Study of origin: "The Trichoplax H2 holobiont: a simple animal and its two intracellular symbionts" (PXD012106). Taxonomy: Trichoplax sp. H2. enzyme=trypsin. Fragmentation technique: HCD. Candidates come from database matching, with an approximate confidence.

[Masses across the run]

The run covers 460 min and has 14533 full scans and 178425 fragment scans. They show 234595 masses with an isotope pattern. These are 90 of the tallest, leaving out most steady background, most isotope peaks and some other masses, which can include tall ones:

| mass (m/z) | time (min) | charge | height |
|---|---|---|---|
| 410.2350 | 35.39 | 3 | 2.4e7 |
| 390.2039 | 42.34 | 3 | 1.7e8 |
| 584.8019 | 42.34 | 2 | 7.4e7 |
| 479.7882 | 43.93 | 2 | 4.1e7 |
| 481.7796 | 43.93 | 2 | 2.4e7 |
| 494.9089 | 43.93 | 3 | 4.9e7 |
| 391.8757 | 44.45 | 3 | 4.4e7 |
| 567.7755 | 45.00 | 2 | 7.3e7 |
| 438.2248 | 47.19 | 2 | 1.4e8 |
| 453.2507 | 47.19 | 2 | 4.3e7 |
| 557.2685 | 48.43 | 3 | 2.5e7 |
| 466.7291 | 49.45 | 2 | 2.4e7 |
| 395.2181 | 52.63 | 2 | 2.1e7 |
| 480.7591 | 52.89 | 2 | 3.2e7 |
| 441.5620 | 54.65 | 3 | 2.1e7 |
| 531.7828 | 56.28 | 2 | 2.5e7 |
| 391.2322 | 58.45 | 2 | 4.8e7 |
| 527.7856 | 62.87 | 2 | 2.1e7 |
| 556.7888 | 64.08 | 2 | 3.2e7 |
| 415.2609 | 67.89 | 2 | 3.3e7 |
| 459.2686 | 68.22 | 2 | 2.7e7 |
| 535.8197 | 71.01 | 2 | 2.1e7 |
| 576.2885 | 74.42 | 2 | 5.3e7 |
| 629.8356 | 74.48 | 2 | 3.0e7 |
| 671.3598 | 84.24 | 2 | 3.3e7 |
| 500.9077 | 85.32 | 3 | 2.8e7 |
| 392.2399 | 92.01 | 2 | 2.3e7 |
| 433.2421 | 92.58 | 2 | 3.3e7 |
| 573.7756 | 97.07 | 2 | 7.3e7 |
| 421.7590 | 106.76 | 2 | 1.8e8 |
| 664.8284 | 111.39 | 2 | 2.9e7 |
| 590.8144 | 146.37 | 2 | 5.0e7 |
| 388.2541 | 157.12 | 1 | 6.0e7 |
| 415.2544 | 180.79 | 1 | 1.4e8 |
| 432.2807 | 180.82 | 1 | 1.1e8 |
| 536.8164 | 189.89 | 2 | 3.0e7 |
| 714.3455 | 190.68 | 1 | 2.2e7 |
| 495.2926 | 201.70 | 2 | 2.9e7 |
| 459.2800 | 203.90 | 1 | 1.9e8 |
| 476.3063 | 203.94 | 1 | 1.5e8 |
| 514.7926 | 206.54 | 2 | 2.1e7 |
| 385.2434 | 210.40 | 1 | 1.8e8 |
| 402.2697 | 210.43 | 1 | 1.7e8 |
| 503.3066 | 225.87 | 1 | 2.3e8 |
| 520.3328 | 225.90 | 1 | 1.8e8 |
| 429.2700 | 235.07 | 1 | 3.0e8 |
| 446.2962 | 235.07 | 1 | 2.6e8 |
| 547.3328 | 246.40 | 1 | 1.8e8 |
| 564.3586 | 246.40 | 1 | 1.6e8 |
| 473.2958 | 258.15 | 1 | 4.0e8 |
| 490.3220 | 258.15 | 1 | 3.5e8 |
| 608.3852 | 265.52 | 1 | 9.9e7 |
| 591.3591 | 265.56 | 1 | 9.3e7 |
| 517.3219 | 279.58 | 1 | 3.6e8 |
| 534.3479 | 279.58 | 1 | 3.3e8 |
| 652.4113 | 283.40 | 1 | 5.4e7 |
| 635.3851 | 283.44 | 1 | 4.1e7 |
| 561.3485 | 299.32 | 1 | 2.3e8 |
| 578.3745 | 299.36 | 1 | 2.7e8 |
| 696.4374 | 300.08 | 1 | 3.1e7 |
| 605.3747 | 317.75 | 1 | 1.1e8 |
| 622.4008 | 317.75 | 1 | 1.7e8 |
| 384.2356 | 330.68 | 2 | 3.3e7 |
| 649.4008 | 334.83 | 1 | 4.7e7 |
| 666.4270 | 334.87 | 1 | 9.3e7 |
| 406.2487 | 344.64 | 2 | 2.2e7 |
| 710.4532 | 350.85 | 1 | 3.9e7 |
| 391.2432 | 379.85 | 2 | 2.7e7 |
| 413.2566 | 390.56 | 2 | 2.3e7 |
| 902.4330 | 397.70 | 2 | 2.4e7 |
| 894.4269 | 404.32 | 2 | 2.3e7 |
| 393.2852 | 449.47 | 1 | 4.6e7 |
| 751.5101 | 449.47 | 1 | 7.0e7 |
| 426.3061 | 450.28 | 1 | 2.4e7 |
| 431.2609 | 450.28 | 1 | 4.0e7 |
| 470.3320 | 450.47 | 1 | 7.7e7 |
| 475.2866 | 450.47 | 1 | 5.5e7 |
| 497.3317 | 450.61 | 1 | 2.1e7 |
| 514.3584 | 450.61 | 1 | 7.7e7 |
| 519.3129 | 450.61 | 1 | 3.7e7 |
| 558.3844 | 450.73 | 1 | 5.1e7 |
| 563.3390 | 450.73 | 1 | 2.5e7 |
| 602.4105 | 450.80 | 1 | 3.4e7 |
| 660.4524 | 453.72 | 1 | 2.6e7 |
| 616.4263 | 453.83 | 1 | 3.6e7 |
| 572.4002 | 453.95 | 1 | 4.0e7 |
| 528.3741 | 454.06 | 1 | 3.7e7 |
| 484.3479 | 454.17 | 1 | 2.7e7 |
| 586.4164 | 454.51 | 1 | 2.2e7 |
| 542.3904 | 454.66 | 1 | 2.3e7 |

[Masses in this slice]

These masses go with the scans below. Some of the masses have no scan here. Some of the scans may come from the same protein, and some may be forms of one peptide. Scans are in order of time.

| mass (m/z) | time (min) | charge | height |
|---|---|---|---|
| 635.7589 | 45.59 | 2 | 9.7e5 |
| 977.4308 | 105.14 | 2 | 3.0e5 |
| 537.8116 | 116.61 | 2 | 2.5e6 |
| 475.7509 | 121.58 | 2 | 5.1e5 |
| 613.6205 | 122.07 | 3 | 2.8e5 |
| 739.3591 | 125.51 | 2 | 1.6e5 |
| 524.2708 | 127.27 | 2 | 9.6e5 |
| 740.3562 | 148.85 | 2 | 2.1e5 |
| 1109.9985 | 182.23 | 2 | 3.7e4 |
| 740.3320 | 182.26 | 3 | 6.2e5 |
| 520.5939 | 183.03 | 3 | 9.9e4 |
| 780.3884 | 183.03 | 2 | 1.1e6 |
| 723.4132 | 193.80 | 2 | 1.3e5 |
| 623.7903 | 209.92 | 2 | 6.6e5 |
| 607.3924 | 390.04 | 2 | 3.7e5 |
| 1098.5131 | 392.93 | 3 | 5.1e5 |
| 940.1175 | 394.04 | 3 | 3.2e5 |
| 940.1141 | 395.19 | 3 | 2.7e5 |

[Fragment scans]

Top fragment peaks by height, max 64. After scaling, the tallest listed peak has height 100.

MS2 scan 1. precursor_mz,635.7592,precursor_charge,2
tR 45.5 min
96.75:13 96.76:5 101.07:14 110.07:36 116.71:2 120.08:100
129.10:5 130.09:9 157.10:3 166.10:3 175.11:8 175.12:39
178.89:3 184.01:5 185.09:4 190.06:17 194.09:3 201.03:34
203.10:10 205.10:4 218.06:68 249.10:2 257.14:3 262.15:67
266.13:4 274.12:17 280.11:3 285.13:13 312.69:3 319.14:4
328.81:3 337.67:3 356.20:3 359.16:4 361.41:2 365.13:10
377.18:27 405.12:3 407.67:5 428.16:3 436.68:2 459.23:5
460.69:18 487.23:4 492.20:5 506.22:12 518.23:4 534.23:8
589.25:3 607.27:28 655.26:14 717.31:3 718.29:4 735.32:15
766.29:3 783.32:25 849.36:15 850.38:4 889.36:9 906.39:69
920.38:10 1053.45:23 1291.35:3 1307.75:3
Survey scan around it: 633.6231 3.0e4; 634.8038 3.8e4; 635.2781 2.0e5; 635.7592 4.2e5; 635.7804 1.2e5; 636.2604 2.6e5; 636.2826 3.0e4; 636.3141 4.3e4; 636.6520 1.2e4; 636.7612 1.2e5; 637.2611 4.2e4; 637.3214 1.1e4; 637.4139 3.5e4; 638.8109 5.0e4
Assignments: 101.07 -> immonium Q, 120.08 -> immonium F, 175.12 -> y1+, 190.06 -> a2+, 205.10 -> FG internal, 218.06 -> b2+, 262.15 -> y2+, 319.14 -> FGN internal, 365.13 -> b3+, 377.18 -> y3+, 506.22 -> y4+, 518.23 -> y9-H2O++, 607.27 -> y5+, 717.31 -> y6-H2O+, 718.29 -> y6-NH3+, 735.32 -> y6+, 849.36 -> y7+, 889.36 -> y8-NH3+, 906.39 -> y8+, 1053.45 -> y9+
Best match: GC(cam)FGNQTEDSR
How sure: 99%
Protein: Guanine nucleotide-binding protein G(s) subunit alpha (TRIADDRAFT_35829, B3RVD7, Trichoplax adhaerens)

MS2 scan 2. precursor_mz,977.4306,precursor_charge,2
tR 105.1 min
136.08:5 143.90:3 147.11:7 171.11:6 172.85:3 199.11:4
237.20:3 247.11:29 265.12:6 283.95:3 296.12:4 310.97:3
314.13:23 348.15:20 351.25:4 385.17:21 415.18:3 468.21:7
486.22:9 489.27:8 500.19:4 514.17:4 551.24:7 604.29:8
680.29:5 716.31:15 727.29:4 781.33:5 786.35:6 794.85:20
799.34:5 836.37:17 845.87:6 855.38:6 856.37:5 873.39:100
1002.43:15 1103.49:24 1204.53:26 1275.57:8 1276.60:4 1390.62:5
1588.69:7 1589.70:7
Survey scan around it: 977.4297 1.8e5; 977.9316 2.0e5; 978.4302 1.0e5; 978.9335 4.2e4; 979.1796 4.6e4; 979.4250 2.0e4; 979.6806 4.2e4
Assignments: 136.08 -> immonium Y, 147.11 -> y1+, 171.11 -> TP-CO internal, 199.11 -> TP internal, 247.11 -> b2-H2O+, 265.12 -> b2+, 296.12 -> PTD-H2O internal, 314.13 -> PTD internal, 348.15 -> b3-H2O+, 385.17 -> PTDA internal, 486.22 -> PTDAT internal, 489.27 -> y4+, 604.29 -> y5+, 786.35 -> y15-NH3++, 794.85 -> y15++, 836.37 -> y16-H2O++, 855.38 -> y8-H2O+, 856.37 -> y8-NH3+, 873.39 -> y8+, 1002.43 -> y9+, 1103.49 -> y10+, 1204.53 -> y11+, 1275.57 -> y12+, 1588.69 -> y15+, 1589.70 -> y15+ 13C
Best match: YTTPTDATTEPGDDENVK
How sure: 99%
Protein: Guanine nucleotide-binding protein G(s) subunit alpha (TRIADDRAFT_35829, B3RVD7, Trichoplax adhaerens)

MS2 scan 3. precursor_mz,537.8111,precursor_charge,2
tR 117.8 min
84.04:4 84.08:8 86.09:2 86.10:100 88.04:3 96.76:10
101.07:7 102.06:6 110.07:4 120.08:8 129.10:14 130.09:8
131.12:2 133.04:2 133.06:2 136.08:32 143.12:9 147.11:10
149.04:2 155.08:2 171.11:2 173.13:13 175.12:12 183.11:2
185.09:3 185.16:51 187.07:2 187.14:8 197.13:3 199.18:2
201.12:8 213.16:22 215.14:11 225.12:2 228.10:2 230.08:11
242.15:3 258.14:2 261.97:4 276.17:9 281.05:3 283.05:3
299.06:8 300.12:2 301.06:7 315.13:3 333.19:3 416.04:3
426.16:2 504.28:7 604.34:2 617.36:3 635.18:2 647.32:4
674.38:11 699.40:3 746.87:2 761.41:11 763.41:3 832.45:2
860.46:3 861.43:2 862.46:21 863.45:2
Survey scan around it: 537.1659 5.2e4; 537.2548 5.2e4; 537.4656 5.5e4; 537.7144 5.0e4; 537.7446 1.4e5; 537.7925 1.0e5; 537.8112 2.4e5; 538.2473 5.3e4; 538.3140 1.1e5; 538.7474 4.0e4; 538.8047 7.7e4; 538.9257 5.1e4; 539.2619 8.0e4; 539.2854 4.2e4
Assignments: 84.04 -> immonium E-H2O, 86.10 -> immonium L/I, 102.06 -> immonium E, 143.12 -> GI-CO internal, 171.11 -> GI internal, 175.12 -> y1+, 185.16 -> a2+, 187.14 -> LT-CO internal, 197.13 -> LT-H2O internal, 213.16 -> b2+, 215.14 -> LT internal, 258.14 -> SGI internal, 276.17 -> y2+, 504.28 -> y4+, 617.36 -> y5+, 674.38 -> y6+, 761.41 -> y7+, 862.46 -> y8+
Best match: VLTSGIVETR
How sure: 99%
Protein: Guanine nucleotide-binding protein G(s) subunit alpha (TRIADDRAFT_35829, B3RVD7, Trichoplax adhaerens)

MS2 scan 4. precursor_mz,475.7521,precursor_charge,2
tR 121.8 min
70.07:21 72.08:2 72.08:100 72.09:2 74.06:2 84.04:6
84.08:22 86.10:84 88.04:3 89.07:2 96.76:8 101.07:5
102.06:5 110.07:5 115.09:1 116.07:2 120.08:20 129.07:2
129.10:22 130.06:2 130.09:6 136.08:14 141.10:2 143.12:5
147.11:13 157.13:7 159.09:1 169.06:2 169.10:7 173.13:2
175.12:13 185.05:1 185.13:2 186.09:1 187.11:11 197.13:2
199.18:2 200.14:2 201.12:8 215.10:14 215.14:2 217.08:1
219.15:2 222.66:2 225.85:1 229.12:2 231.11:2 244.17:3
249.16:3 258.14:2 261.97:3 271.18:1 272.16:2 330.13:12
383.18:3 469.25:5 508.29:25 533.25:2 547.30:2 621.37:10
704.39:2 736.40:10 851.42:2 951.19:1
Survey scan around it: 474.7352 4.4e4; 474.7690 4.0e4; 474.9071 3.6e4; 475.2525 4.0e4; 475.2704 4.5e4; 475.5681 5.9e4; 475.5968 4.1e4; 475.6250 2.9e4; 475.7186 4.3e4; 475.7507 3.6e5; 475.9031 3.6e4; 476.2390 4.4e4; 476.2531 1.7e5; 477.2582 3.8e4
Assignments: 72.08 -> immonium V, 86.10 -> immonium L/I, 88.04 -> immonium D, 136.08 -> immonium Y, 175.12 -> y1+, 187.11 -> a2+, 201.12 -> DI-CO internal, 215.10 -> b2+, 229.12 -> DI internal, 271.18 -> y2-NH3+, 330.13 -> b3+, 508.29 -> y4+, 621.37 -> y5+, 736.40 -> y6+, 851.42 -> y7+
Best match: VDDIGYIR
How sure: 95%
Protein: DNA sliding clamp PCNA (TRIADDRAFT_50695, B3S4Q9, Trichoplax adhaerens)

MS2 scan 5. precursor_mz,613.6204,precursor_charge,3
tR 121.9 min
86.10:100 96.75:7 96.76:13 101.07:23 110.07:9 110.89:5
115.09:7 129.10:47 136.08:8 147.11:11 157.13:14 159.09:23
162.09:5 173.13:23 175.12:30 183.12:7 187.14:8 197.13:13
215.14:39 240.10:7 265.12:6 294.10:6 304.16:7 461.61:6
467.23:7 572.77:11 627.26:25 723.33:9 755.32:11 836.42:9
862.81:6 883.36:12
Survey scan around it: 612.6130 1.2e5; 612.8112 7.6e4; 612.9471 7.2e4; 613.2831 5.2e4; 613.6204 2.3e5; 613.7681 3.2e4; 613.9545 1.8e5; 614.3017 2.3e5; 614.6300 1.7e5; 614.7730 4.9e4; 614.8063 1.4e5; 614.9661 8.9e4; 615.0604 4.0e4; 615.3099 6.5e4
Assignments: 86.10 -> immonium L/I, 101.07 -> immonium Q, 136.08 -> immonium Y, 159.09 -> immonium W, 175.12 -> y1+, 215.14 -> a2+, 304.16 -> y2+, 467.23 -> y3+, 627.26 -> y4+, 755.32 -> y5+
Best match: ELWKDQGVQQC(cam)YER
How sure: 90%
Protein: Guanine nucleotide-binding protein G(s) subunit alpha (TRIADDRAFT_35829, B3RVD7, Trichoplax adhaerens)

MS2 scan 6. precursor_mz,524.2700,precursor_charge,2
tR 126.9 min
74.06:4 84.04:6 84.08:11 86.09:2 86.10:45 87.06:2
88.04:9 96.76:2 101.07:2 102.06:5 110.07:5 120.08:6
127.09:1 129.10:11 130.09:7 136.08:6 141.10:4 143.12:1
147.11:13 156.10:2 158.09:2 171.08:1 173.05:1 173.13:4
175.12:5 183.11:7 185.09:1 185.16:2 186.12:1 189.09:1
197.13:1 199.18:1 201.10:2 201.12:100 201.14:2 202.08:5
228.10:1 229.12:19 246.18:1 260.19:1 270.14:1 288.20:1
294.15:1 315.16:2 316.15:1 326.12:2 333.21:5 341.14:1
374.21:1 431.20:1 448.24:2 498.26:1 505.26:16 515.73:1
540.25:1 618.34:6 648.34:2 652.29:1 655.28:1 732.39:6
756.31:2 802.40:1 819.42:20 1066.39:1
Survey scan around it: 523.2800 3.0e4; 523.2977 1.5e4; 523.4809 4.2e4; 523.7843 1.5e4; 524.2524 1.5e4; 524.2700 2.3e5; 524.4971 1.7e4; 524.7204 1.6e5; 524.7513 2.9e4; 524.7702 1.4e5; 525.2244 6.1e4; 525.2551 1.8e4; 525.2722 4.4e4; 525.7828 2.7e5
Assignments: 84.08 -> immonium K-NH3, 86.10 -> immonium L/I, 87.06 -> immonium N, 88.04 -> a1+, 129.10 -> y1-H2O+, 130.09 -> y1-NH3+, 147.11 -> y1+, 173.05 -> GD internal, 201.12 -> a2+, 202.08 -> SN internal, 229.12 -> b2+, 246.18 -> y2+, 315.16 -> LSN internal, 316.15 -> b3+, 333.21 -> y3+, 448.24 -> y4+, 505.26 -> y5+, 618.34 -> y6+, 732.39 -> y7+, 819.42 -> y8+
Best match: DLSNIGDSVK
How sure: 99%
Protein: DNA sliding clamp PCNA (TRIADDRAFT_50695, B3S4Q9, Trichoplax adhaerens)

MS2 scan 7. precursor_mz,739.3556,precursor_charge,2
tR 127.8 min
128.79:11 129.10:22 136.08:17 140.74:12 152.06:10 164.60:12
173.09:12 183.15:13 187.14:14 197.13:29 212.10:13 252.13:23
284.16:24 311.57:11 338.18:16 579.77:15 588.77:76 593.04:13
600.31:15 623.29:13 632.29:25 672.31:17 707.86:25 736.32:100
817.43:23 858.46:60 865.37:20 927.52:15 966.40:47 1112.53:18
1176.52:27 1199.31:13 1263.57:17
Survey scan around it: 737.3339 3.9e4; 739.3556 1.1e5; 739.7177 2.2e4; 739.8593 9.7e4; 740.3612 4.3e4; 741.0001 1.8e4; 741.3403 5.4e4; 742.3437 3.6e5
Assignments: 129.10 -> y1-H2O+, 187.14 -> a2+, 197.13 -> b2-H2O+, 284.16 -> b3-H2O+, 579.77 -> y10-H2O++, 588.77 -> y10++, 623.29 -> y11-H2O++, 632.29 -> y11++, 736.32 -> y6+, 865.37 -> y7+, 966.40 -> y8+, 1176.52 -> y10+, 1263.57 -> y11+
Best match: ITSPLTEPESM(ox)EK
How sure: 90%
Protein: Proteasome subunit alpha type (TRIADDRAFT_19919, B3RIP1, Trichoplax adhaerens)

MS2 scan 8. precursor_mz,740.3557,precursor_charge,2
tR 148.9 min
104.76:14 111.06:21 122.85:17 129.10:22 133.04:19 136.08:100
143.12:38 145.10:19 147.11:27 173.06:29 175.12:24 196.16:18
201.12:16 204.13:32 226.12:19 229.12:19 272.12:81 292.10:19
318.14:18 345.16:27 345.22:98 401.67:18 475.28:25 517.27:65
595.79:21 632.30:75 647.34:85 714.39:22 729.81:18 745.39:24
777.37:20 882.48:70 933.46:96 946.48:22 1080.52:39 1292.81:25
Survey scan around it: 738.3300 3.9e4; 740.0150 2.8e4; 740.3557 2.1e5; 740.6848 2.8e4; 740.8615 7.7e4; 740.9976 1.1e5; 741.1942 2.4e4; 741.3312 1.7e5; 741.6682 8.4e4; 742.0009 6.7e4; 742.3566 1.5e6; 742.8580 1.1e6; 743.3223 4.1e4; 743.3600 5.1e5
Assignments: 129.10 -> y1-H2O+, 147.11 -> y1+, 173.06 -> b2+, 204.13 -> y2+, 272.12 -> b3+, 475.28 -> y5+, 595.79 -> y12-H2O++, 647.34 -> y7+, 933.46 -> y10+, 1080.52 -> y11+
Best match: DGVQFSAQGDTGIGK
How sure: 99%
Protein: DNA sliding clamp PCNA (TRIADDRAFT_50695, B3S4Q9, Trichoplax adhaerens)

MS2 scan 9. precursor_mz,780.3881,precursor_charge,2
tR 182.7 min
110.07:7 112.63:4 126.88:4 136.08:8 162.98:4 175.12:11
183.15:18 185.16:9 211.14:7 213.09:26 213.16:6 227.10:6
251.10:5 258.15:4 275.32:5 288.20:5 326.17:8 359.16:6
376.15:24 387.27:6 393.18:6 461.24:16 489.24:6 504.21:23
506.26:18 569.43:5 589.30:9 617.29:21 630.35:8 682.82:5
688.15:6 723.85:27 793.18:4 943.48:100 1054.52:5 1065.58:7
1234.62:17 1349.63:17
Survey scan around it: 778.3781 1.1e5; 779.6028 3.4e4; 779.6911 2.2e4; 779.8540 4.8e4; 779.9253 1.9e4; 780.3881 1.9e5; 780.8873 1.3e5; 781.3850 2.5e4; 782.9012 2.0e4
Assignments: 136.08 -> immonium Y, 175.12 -> y1+, 183.15 -> a2+, 185.16 -> VL-CO internal, 211.14 -> b2+, 213.09 -> PD internal, 213.16 -> VL internal, 288.20 -> y2+, 326.17 -> b3+, 376.15 -> PDY internal, 387.27 -> y3+, 461.24 -> a4+, 489.24 -> b4+, 504.21 -> PDYQ internal, 589.30 -> a5+, 617.29 -> b5+, 630.35 -> y5+, 723.85 -> y12++, 943.48 -> y8+, 1054.52 -> y9-NH3+, 1234.62 -> y10+, 1349.63 -> y11+
Best match: LPDYQPTDQDVLR
How sure: 99%
Protein: Guanine nucleotide-binding protein G(s) subunit alpha (TRIADDRAFT_35829, B3RVD7, Trichoplax adhaerens)

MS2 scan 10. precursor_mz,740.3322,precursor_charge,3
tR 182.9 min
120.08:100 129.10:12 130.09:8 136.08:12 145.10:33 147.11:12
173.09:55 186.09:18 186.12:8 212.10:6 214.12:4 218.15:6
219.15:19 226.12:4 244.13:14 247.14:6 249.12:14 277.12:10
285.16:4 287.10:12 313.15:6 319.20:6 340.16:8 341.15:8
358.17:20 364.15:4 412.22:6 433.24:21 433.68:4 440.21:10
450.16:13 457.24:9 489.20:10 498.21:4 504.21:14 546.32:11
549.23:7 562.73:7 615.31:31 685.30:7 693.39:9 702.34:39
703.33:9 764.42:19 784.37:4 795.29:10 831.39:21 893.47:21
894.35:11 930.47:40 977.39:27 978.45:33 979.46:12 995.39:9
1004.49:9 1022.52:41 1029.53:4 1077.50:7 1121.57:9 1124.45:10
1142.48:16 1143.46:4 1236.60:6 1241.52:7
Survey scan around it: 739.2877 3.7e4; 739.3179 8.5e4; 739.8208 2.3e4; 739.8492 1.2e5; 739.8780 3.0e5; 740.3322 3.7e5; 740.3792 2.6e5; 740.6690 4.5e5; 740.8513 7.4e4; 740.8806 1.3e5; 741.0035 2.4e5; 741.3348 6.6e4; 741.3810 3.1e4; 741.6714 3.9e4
Assignments: 120.08 -> immonium F, 129.10 -> y1-H2O+, 130.09 -> y1-NH3+, 147.11 -> y1+, 340.16 -> PNQ internal, 364.15 -> FES internal, 489.20 -> b9-H2O++, 498.21 -> b9++, 562.73 -> b10-H2O++, 615.31 -> y5+, 702.34 -> y6+, 795.29 -> b7+, 831.39 -> y7+, 894.35 -> b8+, 977.39 -> b9-H2O+, 978.45 -> y8+, 995.39 -> b9+, 1077.50 -> y9+, 1124.45 -> b10-H2O+, 1142.48 -> b10+, 1241.52 -> b11+
Best match: SEDHPDNVTFVFESPNQEK
How sure: 99%
Protein: DNA sliding clamp PCNA (TRIADDRAFT_50695, B3S4Q9, Trichoplax adhaerens)
Probable co-eluting peptide: TAANVEEAFINTAK (2+), giving 173.09 -> b2+, 218.15 -> y2+, 244.13 -> b3+, 319.20 -> y3+, 358.17 -> b4+, 433.24 -> y4+, 457.24 -> b5+, 546.32 -> y5+, 693.39 -> y6+, 764.42 -> y7+, 893.47 -> y8+, 1022.52 -> y9+

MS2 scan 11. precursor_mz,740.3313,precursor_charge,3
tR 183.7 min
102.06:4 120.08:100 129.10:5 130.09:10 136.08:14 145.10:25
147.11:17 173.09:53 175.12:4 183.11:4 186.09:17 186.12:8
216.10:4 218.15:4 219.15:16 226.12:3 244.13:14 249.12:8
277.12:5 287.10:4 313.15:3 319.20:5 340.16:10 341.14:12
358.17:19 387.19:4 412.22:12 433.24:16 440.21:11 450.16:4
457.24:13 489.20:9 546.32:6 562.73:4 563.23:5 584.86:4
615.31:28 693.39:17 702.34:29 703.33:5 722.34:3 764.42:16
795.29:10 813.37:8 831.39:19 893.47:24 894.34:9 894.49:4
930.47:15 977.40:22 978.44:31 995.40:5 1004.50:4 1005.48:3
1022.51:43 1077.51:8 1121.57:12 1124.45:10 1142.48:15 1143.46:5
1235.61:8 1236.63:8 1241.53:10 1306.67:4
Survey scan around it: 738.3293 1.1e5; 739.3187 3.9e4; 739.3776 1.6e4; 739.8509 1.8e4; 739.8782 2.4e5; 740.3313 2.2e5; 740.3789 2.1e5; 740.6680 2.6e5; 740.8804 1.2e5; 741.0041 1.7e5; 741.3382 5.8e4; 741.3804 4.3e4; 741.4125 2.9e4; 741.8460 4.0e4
Same precursor as scan 10. Shared peaks include that scan's b10+, b11+, y1+, y5+, y6+, y7+, y8+ and y9+.
Assignments: 102.06 -> immonium E, 120.08 -> immonium F, 129.10 -> y1-H2O+, 130.09 -> y1-NH3+, 147.11 -> y1+, 249.12 -> TF internal, 277.12 -> FE internal, 340.16 -> PNQ internal, 387.19 -> y3-NH3+, 489.20 -> b9-H2O++, 562.73 -> b10-H2O++, 563.23 -> b10-NH3++, 615.31 -> y5+, 702.34 -> y6+, 795.29 -> b7+, 813.37 -> y7-H2O+, 831.39 -> y7+, 894.34 -> b8+, 977.40 -> b9-H2O+, 978.44 -> y8+, 995.40 -> b9+, 1077.51 -> y9+, 1124.45 -> b10-H2O+, 1142.48 -> b10+, 1241.53 -> b11+
Best match: SEDHPDNVTFVFESPNQEK
How sure: 99%
Protein: DNA sliding clamp PCNA (TRIADDRAFT_50695, B3S4Q9, Trichoplax adhaerens)
Probable co-eluting peptide: TAANVEEAFINTAK (2+), giving 173.09 -> b2+, 218.15 -> y2+, 244.13 -> b3+, 319.20 -> y3+, 358.17 -> b4+, 433.24 -> y4+, 457.24 -> b5+, 546.32 -> y5+, 693.39 -> y6+, 893.47 -> y8+, 1022.51 -> y9+, 1235.61 -> y11+, 1306.67 -> y12+

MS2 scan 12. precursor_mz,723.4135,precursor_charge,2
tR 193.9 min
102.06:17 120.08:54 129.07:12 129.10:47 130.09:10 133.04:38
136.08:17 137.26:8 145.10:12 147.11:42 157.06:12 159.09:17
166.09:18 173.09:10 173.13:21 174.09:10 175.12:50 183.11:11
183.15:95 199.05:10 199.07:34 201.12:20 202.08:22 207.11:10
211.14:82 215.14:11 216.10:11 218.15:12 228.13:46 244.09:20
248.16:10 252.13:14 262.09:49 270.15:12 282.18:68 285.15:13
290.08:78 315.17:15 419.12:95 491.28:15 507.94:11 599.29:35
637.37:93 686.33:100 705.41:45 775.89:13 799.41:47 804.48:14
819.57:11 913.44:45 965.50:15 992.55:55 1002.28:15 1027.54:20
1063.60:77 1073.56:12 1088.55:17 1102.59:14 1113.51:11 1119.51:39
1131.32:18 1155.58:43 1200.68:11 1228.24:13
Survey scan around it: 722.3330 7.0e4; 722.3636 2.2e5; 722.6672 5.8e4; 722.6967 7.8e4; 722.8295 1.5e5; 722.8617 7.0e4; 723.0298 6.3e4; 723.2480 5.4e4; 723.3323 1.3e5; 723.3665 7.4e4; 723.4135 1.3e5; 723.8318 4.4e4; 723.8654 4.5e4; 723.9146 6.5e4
Assignments: 129.10 -> y1-H2O+, 130.09 -> y1-NH3+, 145.10 -> a2+, 147.11 -> y1+, 173.09 -> b2+, 201.12 -> y2-NH3+, 218.15 -> y2+, 252.13 -> b3-H2O+, 270.15 -> b3+, 282.18 -> PLA internal, 491.28 -> y5+, 637.37 -> y13++, 705.41 -> y7+, 804.48 -> y8+, 992.55 -> y10+, 1063.60 -> y11+
Best match: ATPLASTVTLSVSAK
How sure: 99%
Protein: DNA sliding clamp PCNA (TRIADDRAFT_50695, B3S4Q9, Trichoplax adhaerens)
Probable co-eluting peptide: C(cam)EELNISGGFYR (2+), giving 175.12 -> y1+, 290.08 -> b2+, 419.12 -> b3+, 599.29 -> y5+, 686.33 -> y6+, 799.41 -> y7+, 1155.58 -> y10+

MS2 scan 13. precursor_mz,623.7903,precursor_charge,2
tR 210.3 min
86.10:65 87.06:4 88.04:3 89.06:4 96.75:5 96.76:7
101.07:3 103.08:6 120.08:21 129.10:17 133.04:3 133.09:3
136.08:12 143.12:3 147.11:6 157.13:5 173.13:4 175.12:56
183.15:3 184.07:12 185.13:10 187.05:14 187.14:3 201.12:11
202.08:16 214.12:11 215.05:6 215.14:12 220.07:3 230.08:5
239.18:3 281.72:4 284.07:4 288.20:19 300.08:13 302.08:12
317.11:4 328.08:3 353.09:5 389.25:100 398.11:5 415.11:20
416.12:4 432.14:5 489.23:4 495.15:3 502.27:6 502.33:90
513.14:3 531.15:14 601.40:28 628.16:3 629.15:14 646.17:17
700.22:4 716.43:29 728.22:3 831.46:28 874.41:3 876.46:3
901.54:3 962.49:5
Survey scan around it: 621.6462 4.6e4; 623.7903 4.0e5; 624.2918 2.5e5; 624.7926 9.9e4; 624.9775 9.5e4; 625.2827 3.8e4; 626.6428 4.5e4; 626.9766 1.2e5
Assignments: 86.10 -> immonium L/I, 87.06 -> immonium N, 88.04 -> immonium D, 175.12 -> y1+, 184.07 -> SN-H2O internal, 187.05 -> a2+, 187.14 -> IT-CO internal, 202.08 -> SN internal, 215.05 -> b2+, 215.14 -> IT internal, 230.08 -> ND internal, 284.07 -> b3-H2O+, 288.20 -> y2+, 302.08 -> b3+, 317.11 -> SND internal, 389.25 -> y3+, 398.11 -> b4-H2O+, 416.12 -> b4+, 432.14 -> SNDD internal, 502.33 -> y4+, 513.14 -> b5-H2O+, 531.15 -> b5+, 601.40 -> y5+, 628.16 -> b6-H2O+, 629.15 -> b6-NH3+, 646.17 -> b6+, 716.43 -> y6+, 728.22 -> b7-NH3+, 831.46 -> y7+
Best match: C(pyrocam)ASNDDVITIR
How sure: 75%
Next best: something else (25%)
Protein: DNA sliding clamp PCNA (TRIADDRAFT_50695, B3S4Q9, Trichoplax adhaerens), if the peptide is right

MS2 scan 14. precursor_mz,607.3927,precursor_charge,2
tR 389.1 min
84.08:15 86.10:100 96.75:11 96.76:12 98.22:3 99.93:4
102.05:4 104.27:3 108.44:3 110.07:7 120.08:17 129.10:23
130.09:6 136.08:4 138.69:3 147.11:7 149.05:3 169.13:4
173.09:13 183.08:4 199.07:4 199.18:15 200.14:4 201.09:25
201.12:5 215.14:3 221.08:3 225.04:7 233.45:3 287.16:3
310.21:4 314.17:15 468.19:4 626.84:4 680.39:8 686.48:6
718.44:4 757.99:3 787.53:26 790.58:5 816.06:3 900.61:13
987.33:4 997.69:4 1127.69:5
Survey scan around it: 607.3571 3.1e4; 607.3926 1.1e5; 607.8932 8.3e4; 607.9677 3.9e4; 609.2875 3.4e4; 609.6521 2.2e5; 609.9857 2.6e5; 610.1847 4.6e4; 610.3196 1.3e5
Assignments: 84.08 -> immonium K-NH3, 86.10 -> immonium L/I, 102.05 -> a1+, 129.10 -> y1-H2O+, 130.09 -> y1-NH3+, 147.11 -> y1+, 173.09 -> a2+, 183.08 -> b2-H2O+, 201.09 -> b2+, 201.12 -> TV internal, 215.14 -> IT internal, 314.17 -> b3+, 686.48 -> y6+, 787.53 -> y7+, 900.61 -> y8+
Best match: EALITVLTILK
How sure: 99%
Protein: Proteasome subunit alpha type (TRIADDRAFT_19919, B3RIP1, Trichoplax adhaerens)

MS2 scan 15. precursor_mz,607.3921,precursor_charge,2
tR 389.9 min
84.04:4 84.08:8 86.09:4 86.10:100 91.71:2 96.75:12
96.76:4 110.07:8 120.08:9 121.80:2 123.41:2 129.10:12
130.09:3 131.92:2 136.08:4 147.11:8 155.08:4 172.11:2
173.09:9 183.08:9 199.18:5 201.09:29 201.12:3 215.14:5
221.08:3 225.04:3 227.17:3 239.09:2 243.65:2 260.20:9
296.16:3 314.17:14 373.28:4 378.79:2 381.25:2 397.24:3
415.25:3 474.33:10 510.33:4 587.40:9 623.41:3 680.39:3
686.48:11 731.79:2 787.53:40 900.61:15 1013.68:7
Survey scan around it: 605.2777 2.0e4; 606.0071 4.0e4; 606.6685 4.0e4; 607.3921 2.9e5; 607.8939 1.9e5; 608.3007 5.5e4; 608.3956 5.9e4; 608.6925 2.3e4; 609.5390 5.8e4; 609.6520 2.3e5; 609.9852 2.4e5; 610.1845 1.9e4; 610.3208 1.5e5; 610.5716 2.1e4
Same precursor as scan 14. Shared peaks include that scan's b2+, b3+, y1+, y6+, y7+ and y8+.
Assignments: 84.04 -> immonium E-H2O, 84.08 -> immonium K-NH3, 86.10 -> immonium L/I, 129.10 -> y1-H2O+, 130.09 -> y1-NH3+, 147.11 -> y1+, 173.09 -> a2+, 183.08 -> b2-H2O+, 199.18 -> LI-CO internal, 201.09 -> b2+, 201.12 -> TV internal, 215.14 -> IT internal, 227.17 -> LI internal, 260.20 -> y2+, 296.16 -> b3-H2O+, 314.17 -> b3+, 373.28 -> y3+, 415.25 -> TVLT internal, 474.33 -> y4+, 587.40 -> y5+, 686.48 -> y6+, 787.53 -> y7+, 900.61 -> y8+, 1013.68 -> y9+
Best match: EALITVLTILK
How sure: 99%
Protein: Proteasome subunit alpha type (TRIADDRAFT_19919, B3RIP1, Trichoplax adhaerens)

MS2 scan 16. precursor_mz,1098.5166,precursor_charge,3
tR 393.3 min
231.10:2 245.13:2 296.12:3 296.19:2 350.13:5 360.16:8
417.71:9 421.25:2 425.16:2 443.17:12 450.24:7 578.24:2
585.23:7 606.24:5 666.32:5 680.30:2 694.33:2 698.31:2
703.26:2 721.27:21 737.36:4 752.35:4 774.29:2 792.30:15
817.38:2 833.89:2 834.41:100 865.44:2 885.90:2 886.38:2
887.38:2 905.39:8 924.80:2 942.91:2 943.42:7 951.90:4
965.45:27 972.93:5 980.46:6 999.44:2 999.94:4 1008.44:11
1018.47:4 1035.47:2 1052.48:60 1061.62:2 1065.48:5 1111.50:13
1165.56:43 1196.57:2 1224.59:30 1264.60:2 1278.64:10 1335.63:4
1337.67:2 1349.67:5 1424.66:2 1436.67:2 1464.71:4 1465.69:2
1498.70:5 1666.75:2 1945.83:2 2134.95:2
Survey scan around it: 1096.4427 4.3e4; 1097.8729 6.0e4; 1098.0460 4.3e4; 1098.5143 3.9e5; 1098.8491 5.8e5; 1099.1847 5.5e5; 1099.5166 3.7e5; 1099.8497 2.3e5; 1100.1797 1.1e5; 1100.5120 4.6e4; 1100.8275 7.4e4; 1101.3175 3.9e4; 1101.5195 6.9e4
Assignments: 231.10 -> TE internal, 245.13 -> b2+, 350.13 -> YDA internal, 360.16 -> b3+, 417.71 -> y7++, 421.25 -> HLGI internal, 443.17 -> PDTE internal, 450.24 -> y3+, 606.24 -> PDTEY internal, 666.32 -> y5+, 721.27 -> PDTEYD internal, 737.36 -> y6+, 817.38 -> y7-NH3+, 833.89 -> b15++, 834.41 -> y7+, 965.45 -> y8+, 972.93 -> b17++, 999.44 -> b18-H2O++, 999.94 -> b18-H2O++ 13C, 1008.44 -> b18++, 1035.47 -> y18++, 1052.48 -> y9+, 1111.50 -> b10+, 1165.56 -> y10+, 1224.59 -> b11+, 1278.64 -> y11+, 1349.67 -> y12+, 1436.67 -> b13+, 1464.71 -> y13+, 1666.75 -> b15+
Best match: LMDIDSEHLGIPDTEYDAIISMPASEFQR
How sure: 99%
Protein: DNA sliding clamp PCNA (TRIADDRAFT_50695, B3S4Q9, Trichoplax adhaerens)

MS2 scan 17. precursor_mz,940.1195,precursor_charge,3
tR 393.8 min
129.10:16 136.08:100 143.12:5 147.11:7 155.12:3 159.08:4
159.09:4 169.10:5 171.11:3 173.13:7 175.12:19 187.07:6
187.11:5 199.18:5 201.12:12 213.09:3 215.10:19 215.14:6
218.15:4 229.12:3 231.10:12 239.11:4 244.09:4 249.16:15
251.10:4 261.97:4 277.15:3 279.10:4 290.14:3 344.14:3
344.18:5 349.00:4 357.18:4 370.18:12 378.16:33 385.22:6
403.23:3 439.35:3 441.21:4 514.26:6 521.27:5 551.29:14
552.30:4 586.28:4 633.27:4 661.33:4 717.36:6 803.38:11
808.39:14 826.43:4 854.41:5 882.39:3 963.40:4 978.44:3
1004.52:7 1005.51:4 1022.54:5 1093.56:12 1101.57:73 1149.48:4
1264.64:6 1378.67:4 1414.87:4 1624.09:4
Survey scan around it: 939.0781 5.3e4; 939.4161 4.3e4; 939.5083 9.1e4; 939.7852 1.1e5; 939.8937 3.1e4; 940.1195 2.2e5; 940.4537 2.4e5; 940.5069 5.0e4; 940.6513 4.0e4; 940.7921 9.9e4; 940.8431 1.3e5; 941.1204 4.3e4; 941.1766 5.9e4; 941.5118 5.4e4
Assignments: 129.10 -> y1-H2O+, 136.08 -> immonium Y, 147.11 -> y1+, 159.08 -> AS internal, 187.07 -> AD internal, 187.11 -> a2+, 213.09 -> TE-H2O internal, 215.10 -> b2+, 215.14 -> IT internal, 231.10 -> TE internal, 239.11 -> HT internal, 249.16 -> YI-CO internal, 251.10 -> DY-CO internal, 277.15 -> YI internal, 279.10 -> DY internal, 344.18 -> ITE internal, 378.16 -> b3+, 385.22 -> y3+, 514.26 -> y4+, 551.29 -> y9++, 661.33 -> y5+, 717.36 -> PPVFFE internal, 808.39 -> y6+, 1004.52 -> y8+, 1101.57 -> y9+, 1264.64 -> y10+, 1378.67 -> y11+
Best match: VDYITEIASADDFNYPPVFFEHTK
How sure: 90%
Protein: Guanine nucleotide-binding protein G(s) subunit alpha (TRIADDRAFT_35829, B3RVD7, Trichoplax adhaerens)

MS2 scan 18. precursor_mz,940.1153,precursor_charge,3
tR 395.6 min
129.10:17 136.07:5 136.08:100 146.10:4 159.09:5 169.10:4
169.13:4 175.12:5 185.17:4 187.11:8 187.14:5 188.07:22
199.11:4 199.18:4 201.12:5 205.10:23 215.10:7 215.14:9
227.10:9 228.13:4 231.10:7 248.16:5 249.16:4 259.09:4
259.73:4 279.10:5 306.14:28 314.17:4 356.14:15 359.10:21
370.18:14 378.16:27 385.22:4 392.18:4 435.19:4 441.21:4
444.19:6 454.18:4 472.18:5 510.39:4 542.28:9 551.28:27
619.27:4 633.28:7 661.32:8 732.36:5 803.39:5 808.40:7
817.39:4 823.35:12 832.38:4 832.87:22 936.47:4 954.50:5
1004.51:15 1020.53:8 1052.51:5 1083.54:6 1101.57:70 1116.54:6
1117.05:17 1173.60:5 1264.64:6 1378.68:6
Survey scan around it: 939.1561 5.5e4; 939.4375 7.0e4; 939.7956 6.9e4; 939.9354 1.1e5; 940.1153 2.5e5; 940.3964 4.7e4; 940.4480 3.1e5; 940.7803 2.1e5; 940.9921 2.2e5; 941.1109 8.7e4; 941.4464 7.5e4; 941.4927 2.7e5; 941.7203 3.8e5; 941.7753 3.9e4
Same precursor as scan 17, but 2 min later. The peaks in common include scan 17's y3+, y5+, y6+, y8+, y9+, y9++, y10+ and y11+.
Assignments: 129.10 -> y1-H2O+, 136.08 -> immonium Y, 187.11 -> a2+, 187.14 -> IT-CO internal, 215.10 -> b2+, 215.14 -> IT internal, 231.10 -> TE internal, 248.16 -> y2+, 279.10 -> DY internal, 378.16 -> b3+, 385.22 -> y3+, 392.18 -> DYI internal, 542.28 -> y9-H2O++, 551.28 -> y9++, 661.32 -> y5+, 808.40 -> y6+, 1004.51 -> y8+, 1083.54 -> y9-H2O+, 1101.57 -> y9+, 1264.64 -> y10+, 1378.68 -> y11+
Best match: VDYITEIASADDFNYPPVFFEHTK
How sure: 90%
Protein: Guanine nucleotide-binding protein G(s) subunit alpha (TRIADDRAFT_35829, B3RVD7, Trichoplax adhaerens)

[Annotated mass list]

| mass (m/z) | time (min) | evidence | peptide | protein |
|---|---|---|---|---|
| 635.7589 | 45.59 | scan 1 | GC(cam)FGNQTEDSR | Guanine nucleotide-binding protein G(s) subunit alpha (B3RVD7) |
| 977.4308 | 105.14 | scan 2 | YTTPTDATTEPGDDENVK | Guanine nucleotide-binding protein G(s) subunit alpha (B3RVD7) |
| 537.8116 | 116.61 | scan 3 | VLTSGIVETR | Guanine nucleotide-binding protein G(s) subunit alpha (B3RVD7) |
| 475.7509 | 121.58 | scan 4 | VDDIGYIR | DNA sliding clamp PCNA (B3S4Q9) |
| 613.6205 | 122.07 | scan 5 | ELWKDQGVQQC(cam)YER | Guanine nucleotide-binding protein G(s) subunit alpha (B3RVD7) |
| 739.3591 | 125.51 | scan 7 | ITSPLTEPESM(ox)EK | Proteasome subunit alpha type (B3RIP1) |
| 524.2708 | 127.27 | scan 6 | DLSNIGDSVK | DNA sliding clamp PCNA (B3S4Q9) |
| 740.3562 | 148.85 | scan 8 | DGVQFSAQGDTGIGK | DNA sliding clamp PCNA (B3S4Q9) |
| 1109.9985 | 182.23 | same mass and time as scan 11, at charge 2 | SEDHPDNVTFVFESPNQEK | DNA sliding clamp PCNA (B3S4Q9) |
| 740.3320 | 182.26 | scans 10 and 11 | SEDHPDNVTFVFESPNQEK | DNA sliding clamp PCNA (B3S4Q9) |
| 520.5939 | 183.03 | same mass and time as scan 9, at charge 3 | LPDYQPTDQDVLR | Guanine nucleotide-binding protein G(s) subunit alpha (B3RVD7) |
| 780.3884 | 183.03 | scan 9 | LPDYQPTDQDVLR | Guanine nucleotide-binding protein G(s) subunit alpha (B3RVD7) |
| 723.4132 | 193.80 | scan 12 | ATPLASTVTLSVSAK | DNA sliding clamp PCNA (B3S4Q9) |
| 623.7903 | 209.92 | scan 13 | C(pyrocam)ASNDDVITIR (uncertain) | DNA sliding clamp PCNA (B3S4Q9), if the peptide is right |
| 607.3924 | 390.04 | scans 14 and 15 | EALITVLTILK | Proteasome subunit alpha type (B3RIP1) |
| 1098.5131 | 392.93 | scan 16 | LMDIDSEHLGIPDTEYDAIISMPASEFQR | DNA sliding clamp PCNA (B3S4Q9) |
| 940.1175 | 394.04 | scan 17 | VDYITEIASADDFNYPPVFFEHTK | Guanine nucleotide-binding protein G(s) subunit alpha (B3RVD7) |
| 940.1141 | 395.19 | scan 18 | VDYITEIASADDFNYPPVFFEHTK | Guanine nucleotide-binding protein G(s) subunit alpha (B3RVD7) |

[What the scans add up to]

- Scans 1, 2, 3, 5, 9, 17 and 18: 6 peptides of Guanine nucleotide-binding protein G(s) subunit alpha (TRIADDRAFT_35829, B3RVD7, Trichoplax adhaerens). These scans cover residues 2-12, 108-145, 167-179, 182-191 and 298-315 of its 374 residues.
- Scans 4, 6, 8, 10, 11, 12 and 16: 6 peptides of DNA sliding clamp PCNA (TRIADDRAFT_50695, B3S4Q9, Trichoplax adhaerens). These scans cover residues 92-110, 118-146, 150-159, 165-179, 218-232 and 241-248 of its 261 residues. Scan 13 may belong here too.
- Scans 7, 14 and 15: 2 peptides of Proteasome subunit alpha type (TRIADDRAFT_19919, B3RIP1, Trichoplax adhaerens). These scans cover residues 54-66 and 193-203 of its 230 residues.